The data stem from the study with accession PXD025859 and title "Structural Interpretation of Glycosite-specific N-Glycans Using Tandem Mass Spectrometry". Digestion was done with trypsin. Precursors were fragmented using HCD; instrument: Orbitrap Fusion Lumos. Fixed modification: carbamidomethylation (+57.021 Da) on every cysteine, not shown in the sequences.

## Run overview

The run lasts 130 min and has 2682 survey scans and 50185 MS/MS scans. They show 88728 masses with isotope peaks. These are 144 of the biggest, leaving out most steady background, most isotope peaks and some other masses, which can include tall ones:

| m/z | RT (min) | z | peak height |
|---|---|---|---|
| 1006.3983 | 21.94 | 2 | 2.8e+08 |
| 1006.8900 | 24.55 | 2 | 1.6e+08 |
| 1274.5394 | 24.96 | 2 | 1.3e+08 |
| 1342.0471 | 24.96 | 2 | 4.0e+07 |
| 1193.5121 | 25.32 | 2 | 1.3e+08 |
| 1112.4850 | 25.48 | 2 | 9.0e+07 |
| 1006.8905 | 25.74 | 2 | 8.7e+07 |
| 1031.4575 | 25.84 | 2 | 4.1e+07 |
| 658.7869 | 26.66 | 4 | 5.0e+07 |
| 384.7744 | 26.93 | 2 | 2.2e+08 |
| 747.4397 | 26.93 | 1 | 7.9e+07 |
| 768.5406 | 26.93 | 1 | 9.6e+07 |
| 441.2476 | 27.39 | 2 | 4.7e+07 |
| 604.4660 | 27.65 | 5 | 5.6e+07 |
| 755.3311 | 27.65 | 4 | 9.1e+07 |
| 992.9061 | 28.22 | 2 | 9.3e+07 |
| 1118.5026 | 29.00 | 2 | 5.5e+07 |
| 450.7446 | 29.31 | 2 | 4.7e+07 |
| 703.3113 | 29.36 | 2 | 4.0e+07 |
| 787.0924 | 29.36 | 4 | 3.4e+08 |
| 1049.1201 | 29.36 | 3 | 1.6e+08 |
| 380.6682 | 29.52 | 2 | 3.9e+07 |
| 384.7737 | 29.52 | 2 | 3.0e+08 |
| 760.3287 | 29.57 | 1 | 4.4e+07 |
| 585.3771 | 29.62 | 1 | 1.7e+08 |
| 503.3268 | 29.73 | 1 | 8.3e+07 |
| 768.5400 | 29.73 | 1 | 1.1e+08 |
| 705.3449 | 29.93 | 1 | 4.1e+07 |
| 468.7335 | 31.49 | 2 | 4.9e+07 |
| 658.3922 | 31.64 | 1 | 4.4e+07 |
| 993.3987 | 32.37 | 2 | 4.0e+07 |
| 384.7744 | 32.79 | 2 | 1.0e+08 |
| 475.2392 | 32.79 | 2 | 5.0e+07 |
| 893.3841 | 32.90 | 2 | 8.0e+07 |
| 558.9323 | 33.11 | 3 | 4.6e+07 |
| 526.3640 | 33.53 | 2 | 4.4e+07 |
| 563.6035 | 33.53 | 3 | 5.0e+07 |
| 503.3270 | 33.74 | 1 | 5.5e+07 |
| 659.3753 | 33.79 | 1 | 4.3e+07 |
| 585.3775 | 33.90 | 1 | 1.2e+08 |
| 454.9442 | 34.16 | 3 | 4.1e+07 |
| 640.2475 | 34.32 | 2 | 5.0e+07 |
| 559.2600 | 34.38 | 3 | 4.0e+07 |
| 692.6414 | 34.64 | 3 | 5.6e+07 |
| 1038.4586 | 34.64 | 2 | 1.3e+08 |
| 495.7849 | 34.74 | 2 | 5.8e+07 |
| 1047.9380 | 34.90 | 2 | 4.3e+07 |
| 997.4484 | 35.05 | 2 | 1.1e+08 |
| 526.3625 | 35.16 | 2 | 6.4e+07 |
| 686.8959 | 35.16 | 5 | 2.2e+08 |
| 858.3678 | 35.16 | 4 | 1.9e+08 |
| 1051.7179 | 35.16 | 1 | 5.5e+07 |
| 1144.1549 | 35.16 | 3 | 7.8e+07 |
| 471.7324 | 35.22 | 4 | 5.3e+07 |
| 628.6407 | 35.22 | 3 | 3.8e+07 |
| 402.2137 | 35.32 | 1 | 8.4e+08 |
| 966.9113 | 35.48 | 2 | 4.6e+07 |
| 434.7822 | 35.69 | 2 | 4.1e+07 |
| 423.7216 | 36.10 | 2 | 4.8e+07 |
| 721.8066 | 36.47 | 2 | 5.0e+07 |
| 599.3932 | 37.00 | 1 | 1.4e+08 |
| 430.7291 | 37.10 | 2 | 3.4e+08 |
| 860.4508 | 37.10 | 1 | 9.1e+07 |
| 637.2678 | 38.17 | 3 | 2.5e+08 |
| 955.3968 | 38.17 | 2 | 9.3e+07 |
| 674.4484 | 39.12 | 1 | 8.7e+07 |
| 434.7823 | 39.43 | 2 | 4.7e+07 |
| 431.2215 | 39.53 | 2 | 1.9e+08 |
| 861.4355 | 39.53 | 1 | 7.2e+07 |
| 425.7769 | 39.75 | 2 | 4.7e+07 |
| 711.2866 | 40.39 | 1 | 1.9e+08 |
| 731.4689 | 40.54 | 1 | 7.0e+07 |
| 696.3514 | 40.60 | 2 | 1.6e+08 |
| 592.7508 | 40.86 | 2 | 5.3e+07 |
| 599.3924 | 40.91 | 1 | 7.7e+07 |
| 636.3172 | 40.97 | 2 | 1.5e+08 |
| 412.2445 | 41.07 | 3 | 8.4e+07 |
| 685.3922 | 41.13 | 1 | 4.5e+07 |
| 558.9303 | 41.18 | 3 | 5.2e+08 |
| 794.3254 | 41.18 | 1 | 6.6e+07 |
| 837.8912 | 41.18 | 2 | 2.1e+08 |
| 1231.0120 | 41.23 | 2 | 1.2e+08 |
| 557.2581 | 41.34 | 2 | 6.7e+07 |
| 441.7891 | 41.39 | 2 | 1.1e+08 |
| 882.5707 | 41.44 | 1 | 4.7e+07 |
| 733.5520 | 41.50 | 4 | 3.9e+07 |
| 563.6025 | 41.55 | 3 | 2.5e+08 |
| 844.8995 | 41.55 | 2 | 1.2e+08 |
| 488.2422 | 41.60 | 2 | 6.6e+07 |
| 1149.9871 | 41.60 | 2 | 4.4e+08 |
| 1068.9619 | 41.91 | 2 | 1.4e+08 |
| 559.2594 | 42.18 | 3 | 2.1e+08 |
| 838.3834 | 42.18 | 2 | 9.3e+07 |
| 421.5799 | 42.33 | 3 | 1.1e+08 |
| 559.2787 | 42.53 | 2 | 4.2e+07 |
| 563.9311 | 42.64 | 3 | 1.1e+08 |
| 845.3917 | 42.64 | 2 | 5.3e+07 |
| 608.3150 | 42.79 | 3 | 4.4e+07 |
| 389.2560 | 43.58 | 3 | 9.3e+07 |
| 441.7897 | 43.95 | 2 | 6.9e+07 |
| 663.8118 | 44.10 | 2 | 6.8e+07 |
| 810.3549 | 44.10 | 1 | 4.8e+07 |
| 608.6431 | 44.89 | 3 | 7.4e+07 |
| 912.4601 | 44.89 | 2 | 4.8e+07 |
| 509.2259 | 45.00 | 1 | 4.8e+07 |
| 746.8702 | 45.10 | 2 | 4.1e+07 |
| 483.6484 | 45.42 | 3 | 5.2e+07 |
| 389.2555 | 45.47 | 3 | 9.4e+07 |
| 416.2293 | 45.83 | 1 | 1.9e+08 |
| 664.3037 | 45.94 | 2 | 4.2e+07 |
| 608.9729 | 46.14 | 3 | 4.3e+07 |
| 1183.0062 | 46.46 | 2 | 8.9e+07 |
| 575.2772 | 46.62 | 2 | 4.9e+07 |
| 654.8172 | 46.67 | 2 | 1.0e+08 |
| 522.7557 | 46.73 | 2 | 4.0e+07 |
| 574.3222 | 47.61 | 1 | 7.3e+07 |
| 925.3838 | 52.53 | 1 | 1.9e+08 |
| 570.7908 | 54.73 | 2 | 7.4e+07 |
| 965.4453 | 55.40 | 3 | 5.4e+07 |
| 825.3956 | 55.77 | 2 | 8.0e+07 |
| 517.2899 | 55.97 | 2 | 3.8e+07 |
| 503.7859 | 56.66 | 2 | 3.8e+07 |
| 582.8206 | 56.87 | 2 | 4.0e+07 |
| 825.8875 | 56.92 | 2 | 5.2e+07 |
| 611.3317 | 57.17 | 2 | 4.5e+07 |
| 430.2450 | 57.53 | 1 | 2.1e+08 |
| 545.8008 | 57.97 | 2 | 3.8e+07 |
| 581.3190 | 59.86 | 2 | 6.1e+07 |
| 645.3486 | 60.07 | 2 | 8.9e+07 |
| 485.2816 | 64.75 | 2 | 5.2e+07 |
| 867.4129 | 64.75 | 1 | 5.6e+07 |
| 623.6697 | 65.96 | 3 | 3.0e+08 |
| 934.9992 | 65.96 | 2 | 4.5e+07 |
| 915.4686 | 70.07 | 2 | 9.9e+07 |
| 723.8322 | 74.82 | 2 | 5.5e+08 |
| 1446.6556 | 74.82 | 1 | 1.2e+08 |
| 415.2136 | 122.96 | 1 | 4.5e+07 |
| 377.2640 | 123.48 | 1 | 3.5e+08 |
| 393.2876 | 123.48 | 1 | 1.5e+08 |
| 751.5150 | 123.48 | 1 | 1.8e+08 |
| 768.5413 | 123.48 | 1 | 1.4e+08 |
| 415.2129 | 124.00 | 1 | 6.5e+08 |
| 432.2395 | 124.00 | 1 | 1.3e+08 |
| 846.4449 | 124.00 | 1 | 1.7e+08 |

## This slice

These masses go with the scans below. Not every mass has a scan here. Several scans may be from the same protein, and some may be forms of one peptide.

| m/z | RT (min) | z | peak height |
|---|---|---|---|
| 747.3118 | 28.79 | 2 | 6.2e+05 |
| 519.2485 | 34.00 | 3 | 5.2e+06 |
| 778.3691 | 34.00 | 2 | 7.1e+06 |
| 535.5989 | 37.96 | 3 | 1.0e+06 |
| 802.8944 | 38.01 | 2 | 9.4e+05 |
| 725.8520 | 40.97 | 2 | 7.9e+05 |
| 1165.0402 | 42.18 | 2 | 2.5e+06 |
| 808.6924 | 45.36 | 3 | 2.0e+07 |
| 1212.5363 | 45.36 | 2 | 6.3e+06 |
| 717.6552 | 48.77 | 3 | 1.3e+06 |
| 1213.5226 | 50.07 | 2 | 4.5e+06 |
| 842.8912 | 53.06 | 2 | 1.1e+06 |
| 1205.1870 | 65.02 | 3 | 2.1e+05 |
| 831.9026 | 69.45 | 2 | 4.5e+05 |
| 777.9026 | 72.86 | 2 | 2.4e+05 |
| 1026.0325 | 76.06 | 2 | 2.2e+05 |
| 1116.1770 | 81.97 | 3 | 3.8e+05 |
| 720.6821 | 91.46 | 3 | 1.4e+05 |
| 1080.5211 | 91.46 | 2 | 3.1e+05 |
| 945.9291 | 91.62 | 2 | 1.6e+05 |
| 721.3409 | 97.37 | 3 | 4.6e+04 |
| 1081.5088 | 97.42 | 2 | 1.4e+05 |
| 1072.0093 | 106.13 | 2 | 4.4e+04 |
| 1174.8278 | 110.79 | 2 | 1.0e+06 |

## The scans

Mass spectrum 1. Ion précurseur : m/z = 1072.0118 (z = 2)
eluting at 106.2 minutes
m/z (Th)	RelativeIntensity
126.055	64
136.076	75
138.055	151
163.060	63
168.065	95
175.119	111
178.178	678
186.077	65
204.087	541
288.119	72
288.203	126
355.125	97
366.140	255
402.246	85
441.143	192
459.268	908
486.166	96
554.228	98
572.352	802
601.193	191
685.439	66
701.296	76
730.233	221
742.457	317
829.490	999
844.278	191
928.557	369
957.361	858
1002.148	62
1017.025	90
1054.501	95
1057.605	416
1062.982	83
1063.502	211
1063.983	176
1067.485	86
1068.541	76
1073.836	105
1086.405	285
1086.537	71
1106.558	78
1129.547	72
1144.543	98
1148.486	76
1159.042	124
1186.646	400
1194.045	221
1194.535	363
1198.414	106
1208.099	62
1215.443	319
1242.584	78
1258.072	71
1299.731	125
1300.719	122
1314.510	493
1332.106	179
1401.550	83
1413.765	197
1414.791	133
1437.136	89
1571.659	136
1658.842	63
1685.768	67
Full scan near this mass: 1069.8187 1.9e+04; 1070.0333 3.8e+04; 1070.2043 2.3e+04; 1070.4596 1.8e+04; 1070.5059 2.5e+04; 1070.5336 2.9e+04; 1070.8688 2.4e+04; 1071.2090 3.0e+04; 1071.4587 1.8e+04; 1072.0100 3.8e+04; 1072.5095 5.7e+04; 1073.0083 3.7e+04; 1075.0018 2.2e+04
Rank 1: ENEMDENLEQ(-17.03)VSGIIGNLR (0.75)
Protein: Synaptosomal-associated protein 25 (Snap25, P60879), if the peptide is right
Annotated peaks: 175.119 = y1, 288.203 = y2, 355.125 = b3-H2O, 402.246 = y3, 459.268 = y4, 486.166 = b4-H2O, 572.352 = y5, 601.193 = b5-H2O, 685.439 = y6, 730.233 = b6-H2O, 742.457 = y7, 829.490 = y8, 844.278 = b7-H2O, 928.557 = y9, 957.361 = b8-H2O, 1086.405 = b9-H2O, 1198.414 = b10-NH3, 1215.443 = b10, 1314.510 = b11, 1401.550 = b12, 1571.659 = b14

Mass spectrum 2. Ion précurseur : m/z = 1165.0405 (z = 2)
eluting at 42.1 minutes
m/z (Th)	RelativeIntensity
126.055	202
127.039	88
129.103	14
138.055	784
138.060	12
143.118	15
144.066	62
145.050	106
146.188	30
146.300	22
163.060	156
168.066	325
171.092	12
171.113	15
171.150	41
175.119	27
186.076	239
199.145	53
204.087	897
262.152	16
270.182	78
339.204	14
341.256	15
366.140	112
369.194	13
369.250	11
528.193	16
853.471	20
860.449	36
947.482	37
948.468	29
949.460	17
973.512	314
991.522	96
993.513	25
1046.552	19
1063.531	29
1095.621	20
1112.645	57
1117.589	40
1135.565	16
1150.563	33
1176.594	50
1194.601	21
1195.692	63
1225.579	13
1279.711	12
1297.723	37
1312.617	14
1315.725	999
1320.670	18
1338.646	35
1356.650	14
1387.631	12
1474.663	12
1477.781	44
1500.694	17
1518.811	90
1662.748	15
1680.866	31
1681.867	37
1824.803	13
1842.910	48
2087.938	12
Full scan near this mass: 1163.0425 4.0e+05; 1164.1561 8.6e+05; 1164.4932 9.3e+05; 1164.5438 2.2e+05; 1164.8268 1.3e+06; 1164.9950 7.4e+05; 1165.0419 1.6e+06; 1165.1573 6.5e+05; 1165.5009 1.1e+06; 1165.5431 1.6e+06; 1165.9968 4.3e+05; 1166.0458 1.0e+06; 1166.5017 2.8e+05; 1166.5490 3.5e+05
Rank 1: VVAVSPAN(+1216.42)ISR (0.90)
Protein: Plexin-B1 (Plxnb1, Q8CJH3)
Annotated peaks: 138.055 = HexNAc fragment oxonium, 143.118 = internal-VA-CO, 144.066 = HexNAc fragment oxonium, 168.066 = HexNAc-2H2O oxonium, 171.113 = internal-VA, 171.150 = a2, 175.119 = y1, 186.076 = HexNAc-H2O oxonium, 199.145 = b2, 204.087 = HexNAc oxonium, 262.152 = y2, 270.182 = b3, 341.256 = a4, 366.140 = HexHexNAc oxonium, 369.250 = b4, 528.193 = Hex2HexNAc oxonium, 1112.645 = Y0, 1315.725 = Y1, 1518.811 = Y2, 1680.866 = Y3, 1681.867 = Y3 isotope, 1842.910 = Y4

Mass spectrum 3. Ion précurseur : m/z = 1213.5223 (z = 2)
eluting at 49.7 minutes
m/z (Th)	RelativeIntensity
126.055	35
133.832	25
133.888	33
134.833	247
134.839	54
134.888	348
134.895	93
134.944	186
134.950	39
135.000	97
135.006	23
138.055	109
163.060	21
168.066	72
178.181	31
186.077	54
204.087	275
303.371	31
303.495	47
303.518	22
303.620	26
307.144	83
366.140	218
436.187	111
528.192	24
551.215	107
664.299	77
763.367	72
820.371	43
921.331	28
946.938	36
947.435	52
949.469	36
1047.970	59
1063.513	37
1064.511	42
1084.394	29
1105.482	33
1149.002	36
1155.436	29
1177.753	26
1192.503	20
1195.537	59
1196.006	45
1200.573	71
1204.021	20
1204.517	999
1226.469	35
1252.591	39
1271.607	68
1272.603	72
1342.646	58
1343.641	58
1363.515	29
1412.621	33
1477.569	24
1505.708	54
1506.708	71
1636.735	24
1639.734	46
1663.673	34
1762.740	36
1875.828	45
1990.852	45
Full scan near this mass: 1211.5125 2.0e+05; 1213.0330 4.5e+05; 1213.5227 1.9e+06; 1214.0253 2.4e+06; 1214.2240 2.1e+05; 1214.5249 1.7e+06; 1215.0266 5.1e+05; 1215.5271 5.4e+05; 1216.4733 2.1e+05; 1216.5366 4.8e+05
Rank 1: ESN(+0.98)SN(+0.98)QCVYAAHNSVVIDECK (0.50); else ESN(+0.98)SNQ(+0.98)CVYAAHNSVVIDECK (0.45)
Protein: Excitatory amino acid transporter 2 (Slc1a2, P43006)
Annotated peaks (best match): 307.144 = y2, 436.187 = y3, 551.215 = y4, 664.299 = y5, 763.367 = y6, 921.331 = b8, 946.938 = y16++, 947.435 = y16++ isotope, 949.469 = y8, 1047.970 = y18++, 1063.513 = y9, 1064.511 = y9 isotope, 1084.394 = b9, 1105.482 = y19++, 1149.002 = y20++, 1155.436 = b10, 1200.573 = y10, 1204.517 = precursor-H2O++, 1226.469 = b11, 1271.607 = y11, 1272.603 = y11 isotope, 1342.646 = y12, 1343.641 = y12 isotope, 1363.515 = b12, 1477.569 = b13, 1505.708 = y13, 1506.708 = y13 isotope, 1663.673 = b15, 1762.740 = b16, 1875.828 = b17, 1990.852 = b18

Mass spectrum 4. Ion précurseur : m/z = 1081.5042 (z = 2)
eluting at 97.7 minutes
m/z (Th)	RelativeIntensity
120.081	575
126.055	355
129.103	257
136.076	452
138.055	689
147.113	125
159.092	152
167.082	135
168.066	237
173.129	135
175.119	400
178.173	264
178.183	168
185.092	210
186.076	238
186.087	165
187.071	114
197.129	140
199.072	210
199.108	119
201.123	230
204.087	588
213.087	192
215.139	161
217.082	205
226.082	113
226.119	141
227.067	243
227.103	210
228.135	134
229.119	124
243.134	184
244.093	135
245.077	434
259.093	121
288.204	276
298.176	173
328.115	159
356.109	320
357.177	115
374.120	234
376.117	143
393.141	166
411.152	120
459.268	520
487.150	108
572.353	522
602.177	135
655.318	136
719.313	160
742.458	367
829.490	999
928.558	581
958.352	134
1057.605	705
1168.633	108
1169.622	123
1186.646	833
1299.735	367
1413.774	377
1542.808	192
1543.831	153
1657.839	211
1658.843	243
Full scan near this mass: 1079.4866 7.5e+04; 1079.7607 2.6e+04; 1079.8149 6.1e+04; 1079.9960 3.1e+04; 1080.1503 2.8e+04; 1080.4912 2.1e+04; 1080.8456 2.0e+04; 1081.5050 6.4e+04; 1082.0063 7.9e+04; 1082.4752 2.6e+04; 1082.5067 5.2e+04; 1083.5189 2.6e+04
Rank 1: EN(+0.98)EMDENLEQ(+0.98)VSGIIGNLR (0.95)
Protein: Synaptosomal-associated protein 25 (Snap25, P60879)
Annotated peaks: 175.119 = y1, 201.123 = internal-Q(+0.98)V-CO, 215.139 = internal-LE-CO, 217.082 = a2, 226.082 = internal-EN-H2O, 227.067 = b2-H2O, 228.135 = internal-NL, 229.119 = internal-Q(+0.98)V, 243.134 = internal-LE, 244.093 = internal-EN, 245.077 = b2, 259.093 = internal-EQ(+0.98), 288.204 = y2, 356.109 = b3-H2O, 357.177 = internal-ENL, 374.120 = b3, 376.117 = internal-N(+0.98)EM, 459.268 = y4, 487.150 = b4-H2O, 572.353 = y5, 602.177 = b5-H2O, 742.458 = y7, 829.490 = y8, 928.558 = y9, 958.352 = b8-H2O, 1057.605 = y10, 1168.633 = y11-H2O, 1169.622 = y11-NH3, 1186.646 = y11, 1299.735 = y12, 1413.774 = y13, 1542.808 = y14, 1657.839 = y15, 1658.843 = y15 isotope

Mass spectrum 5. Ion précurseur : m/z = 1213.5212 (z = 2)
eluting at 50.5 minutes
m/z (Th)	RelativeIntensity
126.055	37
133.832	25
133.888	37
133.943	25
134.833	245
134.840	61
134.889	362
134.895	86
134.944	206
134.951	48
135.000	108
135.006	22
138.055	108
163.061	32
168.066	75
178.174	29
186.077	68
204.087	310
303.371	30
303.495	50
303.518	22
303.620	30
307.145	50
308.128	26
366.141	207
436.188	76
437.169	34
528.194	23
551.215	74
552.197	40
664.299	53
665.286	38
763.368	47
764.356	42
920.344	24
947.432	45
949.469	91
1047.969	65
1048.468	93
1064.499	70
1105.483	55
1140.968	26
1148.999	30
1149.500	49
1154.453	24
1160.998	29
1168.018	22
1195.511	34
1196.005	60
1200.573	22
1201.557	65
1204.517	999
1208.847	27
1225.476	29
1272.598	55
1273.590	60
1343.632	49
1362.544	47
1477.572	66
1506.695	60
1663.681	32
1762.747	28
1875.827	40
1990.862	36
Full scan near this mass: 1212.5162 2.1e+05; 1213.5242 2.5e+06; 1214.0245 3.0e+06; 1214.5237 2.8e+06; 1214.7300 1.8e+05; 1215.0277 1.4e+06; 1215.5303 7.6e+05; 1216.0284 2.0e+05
Rank 1: ESN(+0.98)SNQCVYAAHN(+0.98)SVVIDECK (0.50); else ESNSN(+0.98)QCVYAAHN(+0.98)SVVIDECK (0.40)
Protein: Excitatory amino acid transporter 2 (Slc1a2, P43006)
Annotated peaks (best match): 307.145 = y2, 436.188 = y3, 551.215 = y4, 664.299 = y5, 763.368 = y6, 920.344 = b8, 947.432 = y16++, 949.469 = y8, 1047.969 = y18++, 1048.468 = y18++ isotope, 1064.499 = y9, 1105.483 = y19++, 1148.999 = y20++, 1149.500 = y20++ isotope, 1154.453 = b10, 1201.557 = y10, 1204.517 = precursor-H2O++, 1225.476 = b11, 1272.598 = y11, 1273.590 = y11 isotope, 1343.632 = y12, 1362.544 = b12, 1477.572 = b13, 1506.695 = y13, 1663.681 = b15, 1762.747 = b16, 1875.827 = b17, 1990.862 = b18

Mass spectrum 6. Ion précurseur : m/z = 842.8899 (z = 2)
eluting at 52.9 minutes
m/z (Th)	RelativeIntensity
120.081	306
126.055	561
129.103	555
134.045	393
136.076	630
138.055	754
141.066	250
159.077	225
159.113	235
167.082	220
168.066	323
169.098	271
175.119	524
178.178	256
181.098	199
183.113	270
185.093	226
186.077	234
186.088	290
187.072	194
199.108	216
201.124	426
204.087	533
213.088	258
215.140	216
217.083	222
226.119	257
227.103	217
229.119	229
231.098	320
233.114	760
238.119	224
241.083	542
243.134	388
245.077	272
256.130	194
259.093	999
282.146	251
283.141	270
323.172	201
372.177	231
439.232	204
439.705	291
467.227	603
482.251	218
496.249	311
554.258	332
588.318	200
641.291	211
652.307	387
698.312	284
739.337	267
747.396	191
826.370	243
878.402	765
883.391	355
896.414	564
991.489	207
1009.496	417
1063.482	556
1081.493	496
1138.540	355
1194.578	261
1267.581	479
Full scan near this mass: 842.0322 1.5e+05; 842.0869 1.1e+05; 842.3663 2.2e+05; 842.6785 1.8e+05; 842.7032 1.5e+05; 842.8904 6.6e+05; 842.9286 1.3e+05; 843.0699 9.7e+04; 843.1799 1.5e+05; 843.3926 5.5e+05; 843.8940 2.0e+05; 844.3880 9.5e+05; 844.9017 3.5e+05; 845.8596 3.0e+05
Rank 1: GGAPPSGGASSGPTIEEVD (0.99)
Protein: Heat shock cognate 71 kDa protein (Hspa8, P63017)
Annotated peaks: 134.045 = y1, 186.088 = b3, 226.119 = internal-GAP, 233.114 = y2, 238.119 = internal-GPT-H2O, 256.130 = internal-GPT, 282.146 = internal-PPS, 283.141 = b4, 323.172 = internal-GAPP, 372.177 = internal-IEE, 439.232 = a6, 467.227 = b6, 652.307 = b9, 739.337 = b10, 826.370 = b11, 883.391 = b12, 1063.482 = b14-H2O, 1081.493 = b14, 1194.578 = b15

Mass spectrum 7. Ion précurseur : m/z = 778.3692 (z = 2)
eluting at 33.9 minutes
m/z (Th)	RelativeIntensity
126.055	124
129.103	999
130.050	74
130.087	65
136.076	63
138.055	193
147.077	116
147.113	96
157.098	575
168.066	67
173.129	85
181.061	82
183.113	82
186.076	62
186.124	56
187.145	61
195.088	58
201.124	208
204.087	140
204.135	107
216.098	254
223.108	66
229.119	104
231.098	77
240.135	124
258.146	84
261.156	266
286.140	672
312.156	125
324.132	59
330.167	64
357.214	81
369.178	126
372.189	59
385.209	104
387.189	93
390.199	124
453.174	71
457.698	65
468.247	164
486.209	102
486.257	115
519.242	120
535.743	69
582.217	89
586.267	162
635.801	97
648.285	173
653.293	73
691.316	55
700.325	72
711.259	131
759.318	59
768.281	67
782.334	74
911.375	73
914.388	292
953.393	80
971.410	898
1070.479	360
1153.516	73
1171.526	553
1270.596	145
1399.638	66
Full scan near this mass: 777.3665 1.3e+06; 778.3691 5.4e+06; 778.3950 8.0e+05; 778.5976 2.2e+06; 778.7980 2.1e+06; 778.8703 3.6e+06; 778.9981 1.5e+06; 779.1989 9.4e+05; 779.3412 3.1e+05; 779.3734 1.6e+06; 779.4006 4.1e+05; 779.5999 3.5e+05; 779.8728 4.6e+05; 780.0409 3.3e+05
Rank 1: GVEVTVGHEQ(+0.98)EEGGK (0.99)
Protein: Glutamine amidotransferase-like class 1 domain-containing protein 3, mitochondrial (Gatd3, Q9D172)
Annotated peaks: 129.103 = a2, 130.087 = y1-NH3, 147.113 = y1, 157.098 = b2, 173.129 = internal-VT-CO, 183.113 = internal-VT-H2O, 186.124 = y2-H2O, 195.088 = internal-GH, 201.124 = internal-VT, 204.135 = y2, 229.119 = internal-VE, 258.146 = a3, 261.156 = y3, 286.140 = b3, 312.156 = internal-EVT-H2O, 324.132 = internal-GHE, 330.167 = internal-EVT, 357.214 = a4, 372.189 = y4-H2O, 385.209 = b4, 390.199 = y4, 453.174 = internal-GHEQ(+0.98), 457.698 = y8++, 468.247 = b5-H2O, 486.209 = y9++, 486.257 = b5, 519.242 = y5, 535.743 = y10++, 586.267 = y11++, 635.801 = y12++, 648.285 = y6, 691.316 = y13-H2O++, 700.325 = y13++, 759.318 = y7-H2O, 914.388 = y8, 953.393 = y9-H2O, 971.410 = y9, 1070.479 = y10, 1153.516 = y11-H2O, 1171.526 = y11, 1270.596 = y12, 1399.638 = y13

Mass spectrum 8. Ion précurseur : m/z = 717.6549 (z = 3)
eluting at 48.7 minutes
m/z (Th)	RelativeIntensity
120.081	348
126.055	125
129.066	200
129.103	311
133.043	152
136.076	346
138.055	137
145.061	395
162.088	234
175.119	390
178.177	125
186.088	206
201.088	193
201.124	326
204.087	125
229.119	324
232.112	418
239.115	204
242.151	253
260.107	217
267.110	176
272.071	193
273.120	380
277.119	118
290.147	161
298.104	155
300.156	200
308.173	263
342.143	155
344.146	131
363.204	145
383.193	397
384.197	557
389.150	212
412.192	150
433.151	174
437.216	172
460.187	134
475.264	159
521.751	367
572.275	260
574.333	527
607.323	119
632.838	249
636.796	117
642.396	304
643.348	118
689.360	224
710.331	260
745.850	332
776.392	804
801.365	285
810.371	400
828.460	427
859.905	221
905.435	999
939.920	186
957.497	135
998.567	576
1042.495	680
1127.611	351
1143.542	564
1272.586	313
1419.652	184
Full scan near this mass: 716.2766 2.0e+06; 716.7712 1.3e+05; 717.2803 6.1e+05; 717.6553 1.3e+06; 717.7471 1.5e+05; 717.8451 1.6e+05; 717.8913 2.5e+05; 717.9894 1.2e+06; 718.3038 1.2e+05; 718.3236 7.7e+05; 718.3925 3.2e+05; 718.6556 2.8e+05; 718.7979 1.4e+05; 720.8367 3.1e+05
Rank 1: SGQCVQ(+0.98)AFETHESDVNSVR (0.99)
Protein: Guanine nucleotide-binding protein subunit beta-5 (Gnb5, P62881)
Annotated peaks: 120.081 = imm. F, 133.043 = imm. C(cam), 145.061 = b2, 175.119 = y1, 186.088 = internal-GQ, 201.088 = internal-Q(+0.98)A, 201.124 = internal-VQ(+0.98)-CO, 229.119 = internal-VQ(+0.98), 232.112 = internal-CV-CO, 239.115 = internal-TH, 260.107 = internal-CV, 267.110 = internal-HE, 273.120 = b3, 277.119 = internal-FE, 300.156 = internal-VQ(+0.98)A, 389.150 = internal-CVQ(+0.98), 433.151 = b4, 460.187 = internal-CVQ(+0.98)A, 475.264 = y4, 521.751 = y9++, 572.275 = y10++, 574.333 = y5, 636.796 = y11++, 689.360 = y6, 710.331 = y12++, 745.850 = y13++, 776.392 = y7, 801.365 = y14-H2O++, 810.371 = y14++, 859.905 = y15++, 905.435 = y8, 939.920 = y16++, 1042.495 = y9, 1143.542 = y10, 1272.586 = y11, 1419.652 = y12

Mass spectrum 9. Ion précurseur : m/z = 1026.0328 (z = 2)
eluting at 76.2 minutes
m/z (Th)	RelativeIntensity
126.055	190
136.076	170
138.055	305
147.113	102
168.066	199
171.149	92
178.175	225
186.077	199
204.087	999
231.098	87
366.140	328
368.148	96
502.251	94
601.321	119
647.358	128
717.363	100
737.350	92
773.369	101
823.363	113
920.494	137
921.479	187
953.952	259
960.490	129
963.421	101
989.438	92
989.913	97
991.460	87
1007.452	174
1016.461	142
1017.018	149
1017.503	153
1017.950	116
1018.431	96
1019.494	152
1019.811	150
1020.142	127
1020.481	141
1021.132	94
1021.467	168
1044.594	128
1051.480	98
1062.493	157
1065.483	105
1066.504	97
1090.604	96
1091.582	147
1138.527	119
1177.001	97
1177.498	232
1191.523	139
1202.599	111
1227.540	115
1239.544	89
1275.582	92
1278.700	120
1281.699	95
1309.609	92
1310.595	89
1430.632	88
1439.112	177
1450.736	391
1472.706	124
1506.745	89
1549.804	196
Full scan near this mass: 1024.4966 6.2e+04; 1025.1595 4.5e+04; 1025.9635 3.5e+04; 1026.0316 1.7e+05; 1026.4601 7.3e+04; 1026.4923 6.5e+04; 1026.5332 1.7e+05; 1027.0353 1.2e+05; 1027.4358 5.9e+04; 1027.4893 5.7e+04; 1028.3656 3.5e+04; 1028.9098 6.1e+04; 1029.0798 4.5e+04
Rank 1: TSVN(+0.98)VVGDSFGAGIVYHLSK (0.70)
Protein: Excitatory amino acid transporter 2 (Slc1a2, P43006), if the peptide is right
Annotated peaks: 136.076 = imm. Y, 147.113 = y1, 502.251 = b5, 601.321 = b6, 647.358 = y5, 717.363 = y14-NH3++, 773.369 = b8, 1017.018 = precursor-H2O++, 1017.503 = precursor-NH3++, 1044.594 = y10, 1278.700 = y12, 1450.736 = y14, 1549.804 = y15

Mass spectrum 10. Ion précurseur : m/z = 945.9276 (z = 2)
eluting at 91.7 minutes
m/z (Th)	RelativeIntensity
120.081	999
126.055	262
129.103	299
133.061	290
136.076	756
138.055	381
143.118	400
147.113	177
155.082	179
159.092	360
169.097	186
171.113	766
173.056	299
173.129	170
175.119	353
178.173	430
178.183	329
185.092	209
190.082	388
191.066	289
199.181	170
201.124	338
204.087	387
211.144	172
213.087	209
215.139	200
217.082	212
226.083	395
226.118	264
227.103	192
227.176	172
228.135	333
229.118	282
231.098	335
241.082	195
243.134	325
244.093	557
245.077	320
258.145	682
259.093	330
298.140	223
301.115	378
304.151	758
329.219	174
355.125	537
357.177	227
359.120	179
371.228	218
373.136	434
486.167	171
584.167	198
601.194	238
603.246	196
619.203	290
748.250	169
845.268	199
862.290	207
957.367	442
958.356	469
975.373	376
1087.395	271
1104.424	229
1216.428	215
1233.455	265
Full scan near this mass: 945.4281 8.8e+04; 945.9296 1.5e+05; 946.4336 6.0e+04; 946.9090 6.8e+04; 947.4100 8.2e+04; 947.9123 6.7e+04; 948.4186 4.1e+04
Rank 1: ENEMDENLEQVSGIIGN (0.99)
Protein: Synaptosomal-associated protein 25 (Snap25, P60879)
Annotated peaks: 133.061 = y1, 173.056 = y2-NH3, 190.082 = y2, 226.083 = b2-H2O, 244.093 = b2, 258.145 = internal-SGI, 355.125 = b3-H2O, 357.177 = internal-ENL, 359.120 = internal-DEN, 371.228 = internal-SGII, 373.136 = b3, 486.167 = b4-H2O, 601.194 = b5-H2O, 619.203 = b5, 748.250 = b6, 845.268 = b7-NH3, 862.290 = b7, 957.367 = b8-H2O, 958.356 = b8-NH3, 975.373 = b8, 1087.395 = b9-NH3, 1104.424 = b9

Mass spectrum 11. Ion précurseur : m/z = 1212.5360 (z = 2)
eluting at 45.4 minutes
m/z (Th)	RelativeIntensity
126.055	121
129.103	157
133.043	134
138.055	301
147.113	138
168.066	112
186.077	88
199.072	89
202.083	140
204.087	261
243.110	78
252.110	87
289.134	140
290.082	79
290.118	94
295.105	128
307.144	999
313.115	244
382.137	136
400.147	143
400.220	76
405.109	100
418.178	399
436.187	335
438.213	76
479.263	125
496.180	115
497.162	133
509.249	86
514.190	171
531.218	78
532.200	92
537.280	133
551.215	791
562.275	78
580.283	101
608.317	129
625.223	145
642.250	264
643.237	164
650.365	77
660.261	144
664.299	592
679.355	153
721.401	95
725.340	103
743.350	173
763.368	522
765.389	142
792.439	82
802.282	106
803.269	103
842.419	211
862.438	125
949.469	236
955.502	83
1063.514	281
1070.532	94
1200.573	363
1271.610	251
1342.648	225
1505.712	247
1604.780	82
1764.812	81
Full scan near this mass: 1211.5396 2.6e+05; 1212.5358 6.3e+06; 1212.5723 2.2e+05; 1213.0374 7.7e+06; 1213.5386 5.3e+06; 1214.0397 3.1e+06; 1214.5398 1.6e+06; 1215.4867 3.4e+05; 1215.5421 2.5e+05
Rank 1: ESNSNQCVYAAHNSVVIDECK (0.98)
Protein: Excitatory amino acid transporter 2 (Slc1a2, P43006)
Annotated peaks: 129.103 = y1-H2O, 133.043 = imm. C(cam), 147.113 = y1, 199.072 = b2-H2O, 202.083 = internal-SN, 243.110 = internal-NQ, 252.110 = internal-HN, 289.134 = y2-H2O, 290.082 = internal-EC, 290.118 = y2-NH3, 307.144 = y2, 313.115 = b3-H2O, 400.147 = b4-H2O, 400.220 = internal-NSVV, 405.109 = internal-DEC, 418.178 = y3-H2O, 436.187 = y3, 438.213 = internal-HNSV, 514.190 = b5-H2O, 532.200 = b5, 551.215 = y4, 642.250 = b6-H2O, 643.237 = b6-NH3, 660.261 = b6, 664.299 = y5, 763.368 = y6, 802.282 = b7-H2O, 803.269 = b7-NH3, 862.438 = y7, 949.469 = y8, 1063.514 = y9, 1200.573 = y10, 1271.610 = y11, 1342.648 = y12, 1505.712 = y13, 1604.780 = y14, 1764.812 = y15

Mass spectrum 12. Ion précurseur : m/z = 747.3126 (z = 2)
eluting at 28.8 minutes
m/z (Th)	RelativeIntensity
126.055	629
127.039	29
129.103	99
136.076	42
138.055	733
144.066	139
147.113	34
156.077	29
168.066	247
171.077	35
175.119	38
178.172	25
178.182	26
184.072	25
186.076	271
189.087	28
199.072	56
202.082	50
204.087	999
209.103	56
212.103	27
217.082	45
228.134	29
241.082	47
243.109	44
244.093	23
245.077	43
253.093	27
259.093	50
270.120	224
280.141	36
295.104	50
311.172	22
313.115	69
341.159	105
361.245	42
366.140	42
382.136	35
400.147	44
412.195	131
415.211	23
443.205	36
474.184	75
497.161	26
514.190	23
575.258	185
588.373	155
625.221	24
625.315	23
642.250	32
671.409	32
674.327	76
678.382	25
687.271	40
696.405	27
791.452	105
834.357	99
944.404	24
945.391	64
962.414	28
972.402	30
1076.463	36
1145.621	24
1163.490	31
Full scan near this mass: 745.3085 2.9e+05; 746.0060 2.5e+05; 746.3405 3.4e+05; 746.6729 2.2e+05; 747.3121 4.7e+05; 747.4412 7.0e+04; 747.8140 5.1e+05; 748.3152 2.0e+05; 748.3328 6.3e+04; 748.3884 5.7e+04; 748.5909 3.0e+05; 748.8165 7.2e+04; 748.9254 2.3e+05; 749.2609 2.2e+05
Compared with scan 11, the neutral mass is about 930.45 Da lighter. Shifted by that mass: scan 11's y10 to 270.120 (y2 here), y11 to 341.159 (y3 here), y12 to 412.195 (y4 here), y13 to 575.258 (y5 here), y14 to 674.327 (y6 here).
Rank 1: ESNSNQCVYAAHN (0.99)
Protein: Excitatory amino acid transporter 2 (Slc1a2, P43006)
Annotated peaks: 136.076 = imm. Y, 189.087 = a2, 199.072 = b2-H2O, 217.082 = b2, 253.093 = y2-NH3, 270.120 = y2, 280.141 = internal-AAH, 313.115 = b3-H2O, 341.159 = y3, 400.147 = b4-H2O, 412.195 = y4, 443.205 = internal-YAAH, 514.190 = b5-H2O, 575.258 = y5, 642.250 = b6-H2O, 674.327 = y6, 834.357 = y7, 945.391 = y8-NH3, 962.414 = y8, 1076.463 = y9, 1163.490 = y10

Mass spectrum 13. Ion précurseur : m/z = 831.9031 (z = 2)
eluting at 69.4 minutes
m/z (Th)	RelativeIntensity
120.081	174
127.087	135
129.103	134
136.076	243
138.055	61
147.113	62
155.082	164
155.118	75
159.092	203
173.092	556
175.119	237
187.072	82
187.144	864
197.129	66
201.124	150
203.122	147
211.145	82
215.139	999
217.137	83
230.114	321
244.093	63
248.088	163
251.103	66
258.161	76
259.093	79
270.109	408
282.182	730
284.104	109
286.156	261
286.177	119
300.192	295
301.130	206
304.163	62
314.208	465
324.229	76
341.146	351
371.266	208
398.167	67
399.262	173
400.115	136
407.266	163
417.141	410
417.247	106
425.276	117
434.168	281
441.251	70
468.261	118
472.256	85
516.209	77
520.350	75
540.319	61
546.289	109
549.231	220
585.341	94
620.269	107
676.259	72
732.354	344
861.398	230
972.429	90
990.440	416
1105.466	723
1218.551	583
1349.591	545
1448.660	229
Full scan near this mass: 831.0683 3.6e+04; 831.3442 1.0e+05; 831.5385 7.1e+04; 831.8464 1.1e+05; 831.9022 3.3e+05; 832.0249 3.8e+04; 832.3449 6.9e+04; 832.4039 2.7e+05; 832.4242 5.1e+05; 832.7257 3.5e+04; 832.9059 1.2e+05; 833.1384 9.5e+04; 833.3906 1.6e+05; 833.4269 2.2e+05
Rank 1: TLVMLDEQ(+0.98)GEQ(+0.98)LER (0.99)
Protein: Synaptosomal-associated protein 25 (Snap25, P60879)
Annotated peaks: 175.119 = y1, 187.072 = internal-Q(+0.98)G, 187.144 = a2, 197.129 = b2-H2O, 215.139 = b2, 259.093 = internal-EQ(+0.98), 304.163 = y2, 314.208 = b3, 417.247 = y3, 540.319 = b5-H2O, 546.289 = y4, 732.354 = y6, 861.398 = y7, 972.429 = y8-H2O, 990.440 = y8, 1105.466 = y9, 1218.551 = y10, 1349.591 = y11, 1448.660 = y12

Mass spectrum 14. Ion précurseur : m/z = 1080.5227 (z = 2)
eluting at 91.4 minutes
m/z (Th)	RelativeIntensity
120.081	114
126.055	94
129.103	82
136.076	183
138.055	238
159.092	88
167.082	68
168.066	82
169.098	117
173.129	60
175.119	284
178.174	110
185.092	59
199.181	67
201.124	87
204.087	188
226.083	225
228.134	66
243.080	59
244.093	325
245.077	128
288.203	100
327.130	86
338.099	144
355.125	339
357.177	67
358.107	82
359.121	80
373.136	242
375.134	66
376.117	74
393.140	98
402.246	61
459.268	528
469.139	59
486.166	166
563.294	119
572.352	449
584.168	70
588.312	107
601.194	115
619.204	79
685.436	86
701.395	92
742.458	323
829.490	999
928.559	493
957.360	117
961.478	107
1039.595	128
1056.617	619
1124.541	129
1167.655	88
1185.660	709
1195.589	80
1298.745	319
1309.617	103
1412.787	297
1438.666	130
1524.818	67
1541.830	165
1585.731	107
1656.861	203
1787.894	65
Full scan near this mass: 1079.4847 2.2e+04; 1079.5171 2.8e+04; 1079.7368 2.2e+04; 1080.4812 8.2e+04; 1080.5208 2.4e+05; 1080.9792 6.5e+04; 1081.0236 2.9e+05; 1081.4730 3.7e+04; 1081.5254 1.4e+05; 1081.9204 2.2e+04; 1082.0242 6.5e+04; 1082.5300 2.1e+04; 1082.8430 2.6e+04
Compared with scan 4, this peptide measures about 1.96 Da lighter. Shared peaks include that scan's y1, y2, y4, y5, y7, y8 and y9.
Rank 1: ENEMDENLEQVSGIIGNLR (0.99)
Protein: Synaptosomal-associated protein 25 (Snap25, P60879)
Annotated peaks: 175.119 = y1, 226.083 = b2-H2O, 228.134 = internal-NL, 244.093 = b2, 245.077 = internal-DE, 288.203 = y2, 355.125 = b3-H2O, 357.177 = internal-ENL, 358.107 = internal-EMD-H2O, 359.121 = internal-DEN, 373.136 = b3, 375.134 = internal-NEM, 376.117 = internal-EMD, 402.246 = y3, 459.268 = y4, 486.166 = b4-H2O, 572.352 = y5, 601.194 = b5-H2O, 619.204 = b5, 685.436 = y6, 742.458 = y7, 829.490 = y8, 928.559 = y9, 957.360 = b8-H2O, 1039.595 = y10-NH3, 1056.617 = y10, 1167.655 = y11-H2O, 1185.660 = y11, 1298.745 = y12, 1412.787 = y13, 1541.830 = y14, 1656.861 = y15, 1787.894 = y16

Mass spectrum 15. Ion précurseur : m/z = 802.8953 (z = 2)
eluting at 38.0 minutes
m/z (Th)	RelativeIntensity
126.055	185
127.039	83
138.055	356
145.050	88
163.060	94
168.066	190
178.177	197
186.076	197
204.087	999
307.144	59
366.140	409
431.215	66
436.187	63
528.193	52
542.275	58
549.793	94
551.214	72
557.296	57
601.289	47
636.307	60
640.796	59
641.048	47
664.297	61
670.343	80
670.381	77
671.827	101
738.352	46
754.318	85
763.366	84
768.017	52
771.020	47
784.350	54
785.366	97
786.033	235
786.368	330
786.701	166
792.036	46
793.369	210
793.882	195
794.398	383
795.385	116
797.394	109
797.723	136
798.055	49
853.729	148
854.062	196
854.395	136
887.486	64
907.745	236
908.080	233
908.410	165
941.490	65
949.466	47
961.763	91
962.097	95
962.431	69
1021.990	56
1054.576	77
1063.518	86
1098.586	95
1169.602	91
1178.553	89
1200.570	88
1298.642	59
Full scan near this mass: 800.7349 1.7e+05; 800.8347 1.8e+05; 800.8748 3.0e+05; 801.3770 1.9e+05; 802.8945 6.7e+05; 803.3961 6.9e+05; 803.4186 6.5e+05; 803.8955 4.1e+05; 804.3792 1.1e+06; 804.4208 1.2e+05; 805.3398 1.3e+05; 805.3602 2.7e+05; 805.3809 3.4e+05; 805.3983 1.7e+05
Relative to scan 11, the neutral mass is about 819.28 Da lighter. Shared peaks include scan 11's y2, y3, y4, y5, y6, y8, y9 and y10.
Rank 1: VYAAHNSVVIDECK (0.90)
Protein: Excitatory amino acid transporter 2 (Slc1a2, P43006)
Annotated peaks: 307.144 = y2, 436.187 = y3, 542.275 = b5, 551.214 = y4, 636.307 = y11++, 664.297 = y5, 671.827 = y12++, 763.366 = y6, 793.882 = precursor-H2O++, 941.490 = b9, 949.466 = y8, 1054.576 = b10, 1063.518 = y9, 1169.602 = b11, 1200.570 = y10, 1298.642 = b12

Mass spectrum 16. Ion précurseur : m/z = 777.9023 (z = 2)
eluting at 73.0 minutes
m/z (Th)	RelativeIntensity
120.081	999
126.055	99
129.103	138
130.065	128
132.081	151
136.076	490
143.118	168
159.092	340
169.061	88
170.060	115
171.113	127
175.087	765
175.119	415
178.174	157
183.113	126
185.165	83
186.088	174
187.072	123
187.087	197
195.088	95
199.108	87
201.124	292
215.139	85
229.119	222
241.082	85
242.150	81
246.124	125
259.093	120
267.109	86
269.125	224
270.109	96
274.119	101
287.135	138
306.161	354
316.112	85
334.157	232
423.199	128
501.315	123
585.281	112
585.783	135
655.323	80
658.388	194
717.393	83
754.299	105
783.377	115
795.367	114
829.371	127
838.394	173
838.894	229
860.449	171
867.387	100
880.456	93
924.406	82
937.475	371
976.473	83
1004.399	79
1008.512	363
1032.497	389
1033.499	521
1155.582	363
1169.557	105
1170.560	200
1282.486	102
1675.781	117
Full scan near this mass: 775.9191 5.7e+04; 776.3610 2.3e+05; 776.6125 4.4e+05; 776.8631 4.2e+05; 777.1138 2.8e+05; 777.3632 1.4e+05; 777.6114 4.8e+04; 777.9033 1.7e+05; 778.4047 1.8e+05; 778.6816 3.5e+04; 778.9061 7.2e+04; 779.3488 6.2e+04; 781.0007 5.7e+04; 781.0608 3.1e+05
Rank 1: GQTLFAGYTDNLVR (0.99)
Protein: Small ribosomal subunit protein RACK1 (Rack1, P68040)
Annotated peaks: 120.081 = imm. F, 136.076 = imm. Y, 169.061 = b2-NH3, 175.119 = y1, 186.088 = b2, 269.125 = b3-H2O, 270.109 = b3-NH3, 287.135 = b3, 501.315 = y4, 717.393 = y6, 880.456 = y7, 937.475 = y8, 1008.512 = y9, 1155.582 = y10

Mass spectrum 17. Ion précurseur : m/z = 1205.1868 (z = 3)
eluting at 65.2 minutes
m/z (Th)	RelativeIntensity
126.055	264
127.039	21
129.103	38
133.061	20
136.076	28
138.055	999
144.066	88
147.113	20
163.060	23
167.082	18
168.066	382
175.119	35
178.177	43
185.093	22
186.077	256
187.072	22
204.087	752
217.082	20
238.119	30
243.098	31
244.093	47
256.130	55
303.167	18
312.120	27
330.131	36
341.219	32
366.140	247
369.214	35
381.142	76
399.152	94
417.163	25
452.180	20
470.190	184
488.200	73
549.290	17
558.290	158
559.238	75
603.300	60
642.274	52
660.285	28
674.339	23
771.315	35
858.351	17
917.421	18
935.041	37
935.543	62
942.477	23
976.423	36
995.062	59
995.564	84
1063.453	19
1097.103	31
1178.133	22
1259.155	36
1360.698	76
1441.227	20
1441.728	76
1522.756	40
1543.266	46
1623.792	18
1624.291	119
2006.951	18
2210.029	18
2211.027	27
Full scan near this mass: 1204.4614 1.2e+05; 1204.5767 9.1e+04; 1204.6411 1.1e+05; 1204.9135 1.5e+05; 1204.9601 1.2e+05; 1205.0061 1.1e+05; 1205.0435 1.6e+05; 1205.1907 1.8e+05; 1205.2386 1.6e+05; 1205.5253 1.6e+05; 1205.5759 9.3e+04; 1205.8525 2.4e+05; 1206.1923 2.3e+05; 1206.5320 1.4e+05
Rank 1: AVISMLNETMNEAPEETK, glycosylated (about 1607 Da of glycan, composition uncertain) (0.90)
Protein: Excitatory amino acid transporter 2 (Slc1a2, P43006)
Annotated peaks: 129.103 = y1-H2O, 138.055 = HexNAc fragment oxonium, 144.066 = HexNAc fragment oxonium, 147.113 = y1, 168.066 = HexNAc-2H2O oxonium, 186.077 = HexNAc-H2O oxonium, 204.087 = HexNAc oxonium, 244.093 = internal-NE, 366.140 = HexHexNAc oxonium, 603.300 = y5, 674.339 = y6, 917.421 = y8, 942.477 = b9-NH3, 2006.951 = Y0, 2210.029 = Y1, 2211.027 = Y1 isotope

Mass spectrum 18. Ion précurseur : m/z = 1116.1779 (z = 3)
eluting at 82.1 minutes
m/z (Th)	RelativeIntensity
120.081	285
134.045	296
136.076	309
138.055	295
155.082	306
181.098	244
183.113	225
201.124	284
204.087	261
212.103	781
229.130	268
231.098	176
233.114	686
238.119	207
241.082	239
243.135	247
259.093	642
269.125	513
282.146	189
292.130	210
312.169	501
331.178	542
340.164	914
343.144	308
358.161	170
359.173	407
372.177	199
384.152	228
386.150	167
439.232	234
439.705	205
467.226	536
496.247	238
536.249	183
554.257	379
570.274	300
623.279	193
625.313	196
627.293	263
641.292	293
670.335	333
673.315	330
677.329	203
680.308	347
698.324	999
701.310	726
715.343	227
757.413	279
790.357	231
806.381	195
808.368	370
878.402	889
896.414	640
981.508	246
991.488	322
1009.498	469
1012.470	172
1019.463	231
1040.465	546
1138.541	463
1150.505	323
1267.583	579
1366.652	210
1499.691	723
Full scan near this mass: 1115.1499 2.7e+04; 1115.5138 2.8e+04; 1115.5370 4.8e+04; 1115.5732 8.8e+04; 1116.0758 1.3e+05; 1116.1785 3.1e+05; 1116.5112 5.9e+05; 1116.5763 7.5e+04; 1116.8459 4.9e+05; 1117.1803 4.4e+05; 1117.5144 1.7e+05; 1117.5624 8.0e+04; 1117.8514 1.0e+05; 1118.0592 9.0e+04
Rank 1: LYQSAGGMPGGMPGGFPGGGAPPSGGASSGPTIEEVD (0.60)
Protein: Heat shock cognate 71 kDa protein (Hspa8, P63017), if the peptide is right
Annotated peaks: 120.081 = imm. F, 134.045 = y1, 136.076 = imm. Y, 233.114 = y2, 677.329 = b7, 790.357 = b8-H2O, 808.368 = b8, 1019.463 = b11, 1150.505 = b12, 1499.691 = y16

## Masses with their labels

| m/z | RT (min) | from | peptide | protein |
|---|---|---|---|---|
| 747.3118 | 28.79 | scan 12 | ESNSNQCVYAAHN | Slc1a2 |
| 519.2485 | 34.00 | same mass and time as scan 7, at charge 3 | GVEVTVGHEQ(+0.98)EEGGK | Gatd3 |
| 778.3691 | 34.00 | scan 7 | GVEVTVGHEQ(+0.98)EEGGK | Gatd3 |
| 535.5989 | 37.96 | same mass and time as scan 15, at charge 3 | VYAAHNSVVIDECK | Slc1a2 |
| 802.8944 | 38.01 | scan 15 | VYAAHNSVVIDECK | Slc1a2 |
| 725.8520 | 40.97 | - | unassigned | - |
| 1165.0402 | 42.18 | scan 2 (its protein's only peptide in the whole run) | VVAVSPAN(+1216.42)ISR | Plxnb1 (rests on one peptide) |
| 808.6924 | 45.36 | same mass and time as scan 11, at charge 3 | ESNSNQCVYAAHNSVVIDECK | Slc1a2 |
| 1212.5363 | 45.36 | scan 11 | ESNSNQCVYAAHNSVVIDECK | Slc1a2 |
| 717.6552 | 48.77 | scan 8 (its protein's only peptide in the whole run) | SGQCVQ(+0.98)AFETHESDVNSVR | Gnb5 (rests on one peptide) |
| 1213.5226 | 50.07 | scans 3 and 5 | ESN(+0.98)SNQCVYAAHN(+0.98)SVVIDECK (site uncertain) | Slc1a2 |
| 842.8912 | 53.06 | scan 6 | GGAPPSGGASSGPTIEEVD | Hspa8 |
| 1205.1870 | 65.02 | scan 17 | AVISMLNETMNEAPEETK carrying about 1607 Da of N-glycan of unsettled composition | Slc1a2 |
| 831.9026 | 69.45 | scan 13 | TLVMLDEQ(+0.98)GEQ(+0.98)LER | Snap25 |
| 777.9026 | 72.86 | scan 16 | GQTLFAGYTDNLVR | Rack1 |
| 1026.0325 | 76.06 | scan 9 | TSVN(+0.98)VVGDSFGAGIVYHLSK (uncertain) | Slc1a2, if the peptide is right |
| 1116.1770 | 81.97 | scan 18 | LYQSAGGMPGGMPGGFPGGGAPPSGGASSGPTIEEVD (uncertain) | Hspa8, if the peptide is right |
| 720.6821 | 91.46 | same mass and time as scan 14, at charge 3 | ENEMDENLEQVSGIIGNLR | Snap25 |
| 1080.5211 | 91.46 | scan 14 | ENEMDENLEQVSGIIGNLR | Snap25 |
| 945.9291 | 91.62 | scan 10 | ENEMDENLEQVSGIIGN | Snap25 |
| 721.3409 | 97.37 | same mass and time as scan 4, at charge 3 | EN(+0.98)EMDENLEQ(+0.98)VSGIIGNLR | Snap25 |
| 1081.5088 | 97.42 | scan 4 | EN(+0.98)EMDENLEQ(+0.98)VSGIIGNLR | Snap25 |
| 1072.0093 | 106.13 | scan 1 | ENEMDENLEQ(-17.03)VSGIIGNLR (uncertain) | Snap25, if the peptide is right |
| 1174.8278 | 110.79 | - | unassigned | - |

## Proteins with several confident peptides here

- Scans 3, 5, 11, 12, 15 and 17: 4 peptides of Excitatory amino acid transporter 2 (Slc1a2, P43006). These scans cover residues 209-226 and 529-549 of its 572 residues. Scan 9 may belong here too.
- Scans 4, 10, 13 and 14: 3 peptides of Synaptosomal-associated protein 25 (Snap25, P60879). These scans cover residues 46-59 and 143-161 of its 206 residues. Scan 1 may belong here too.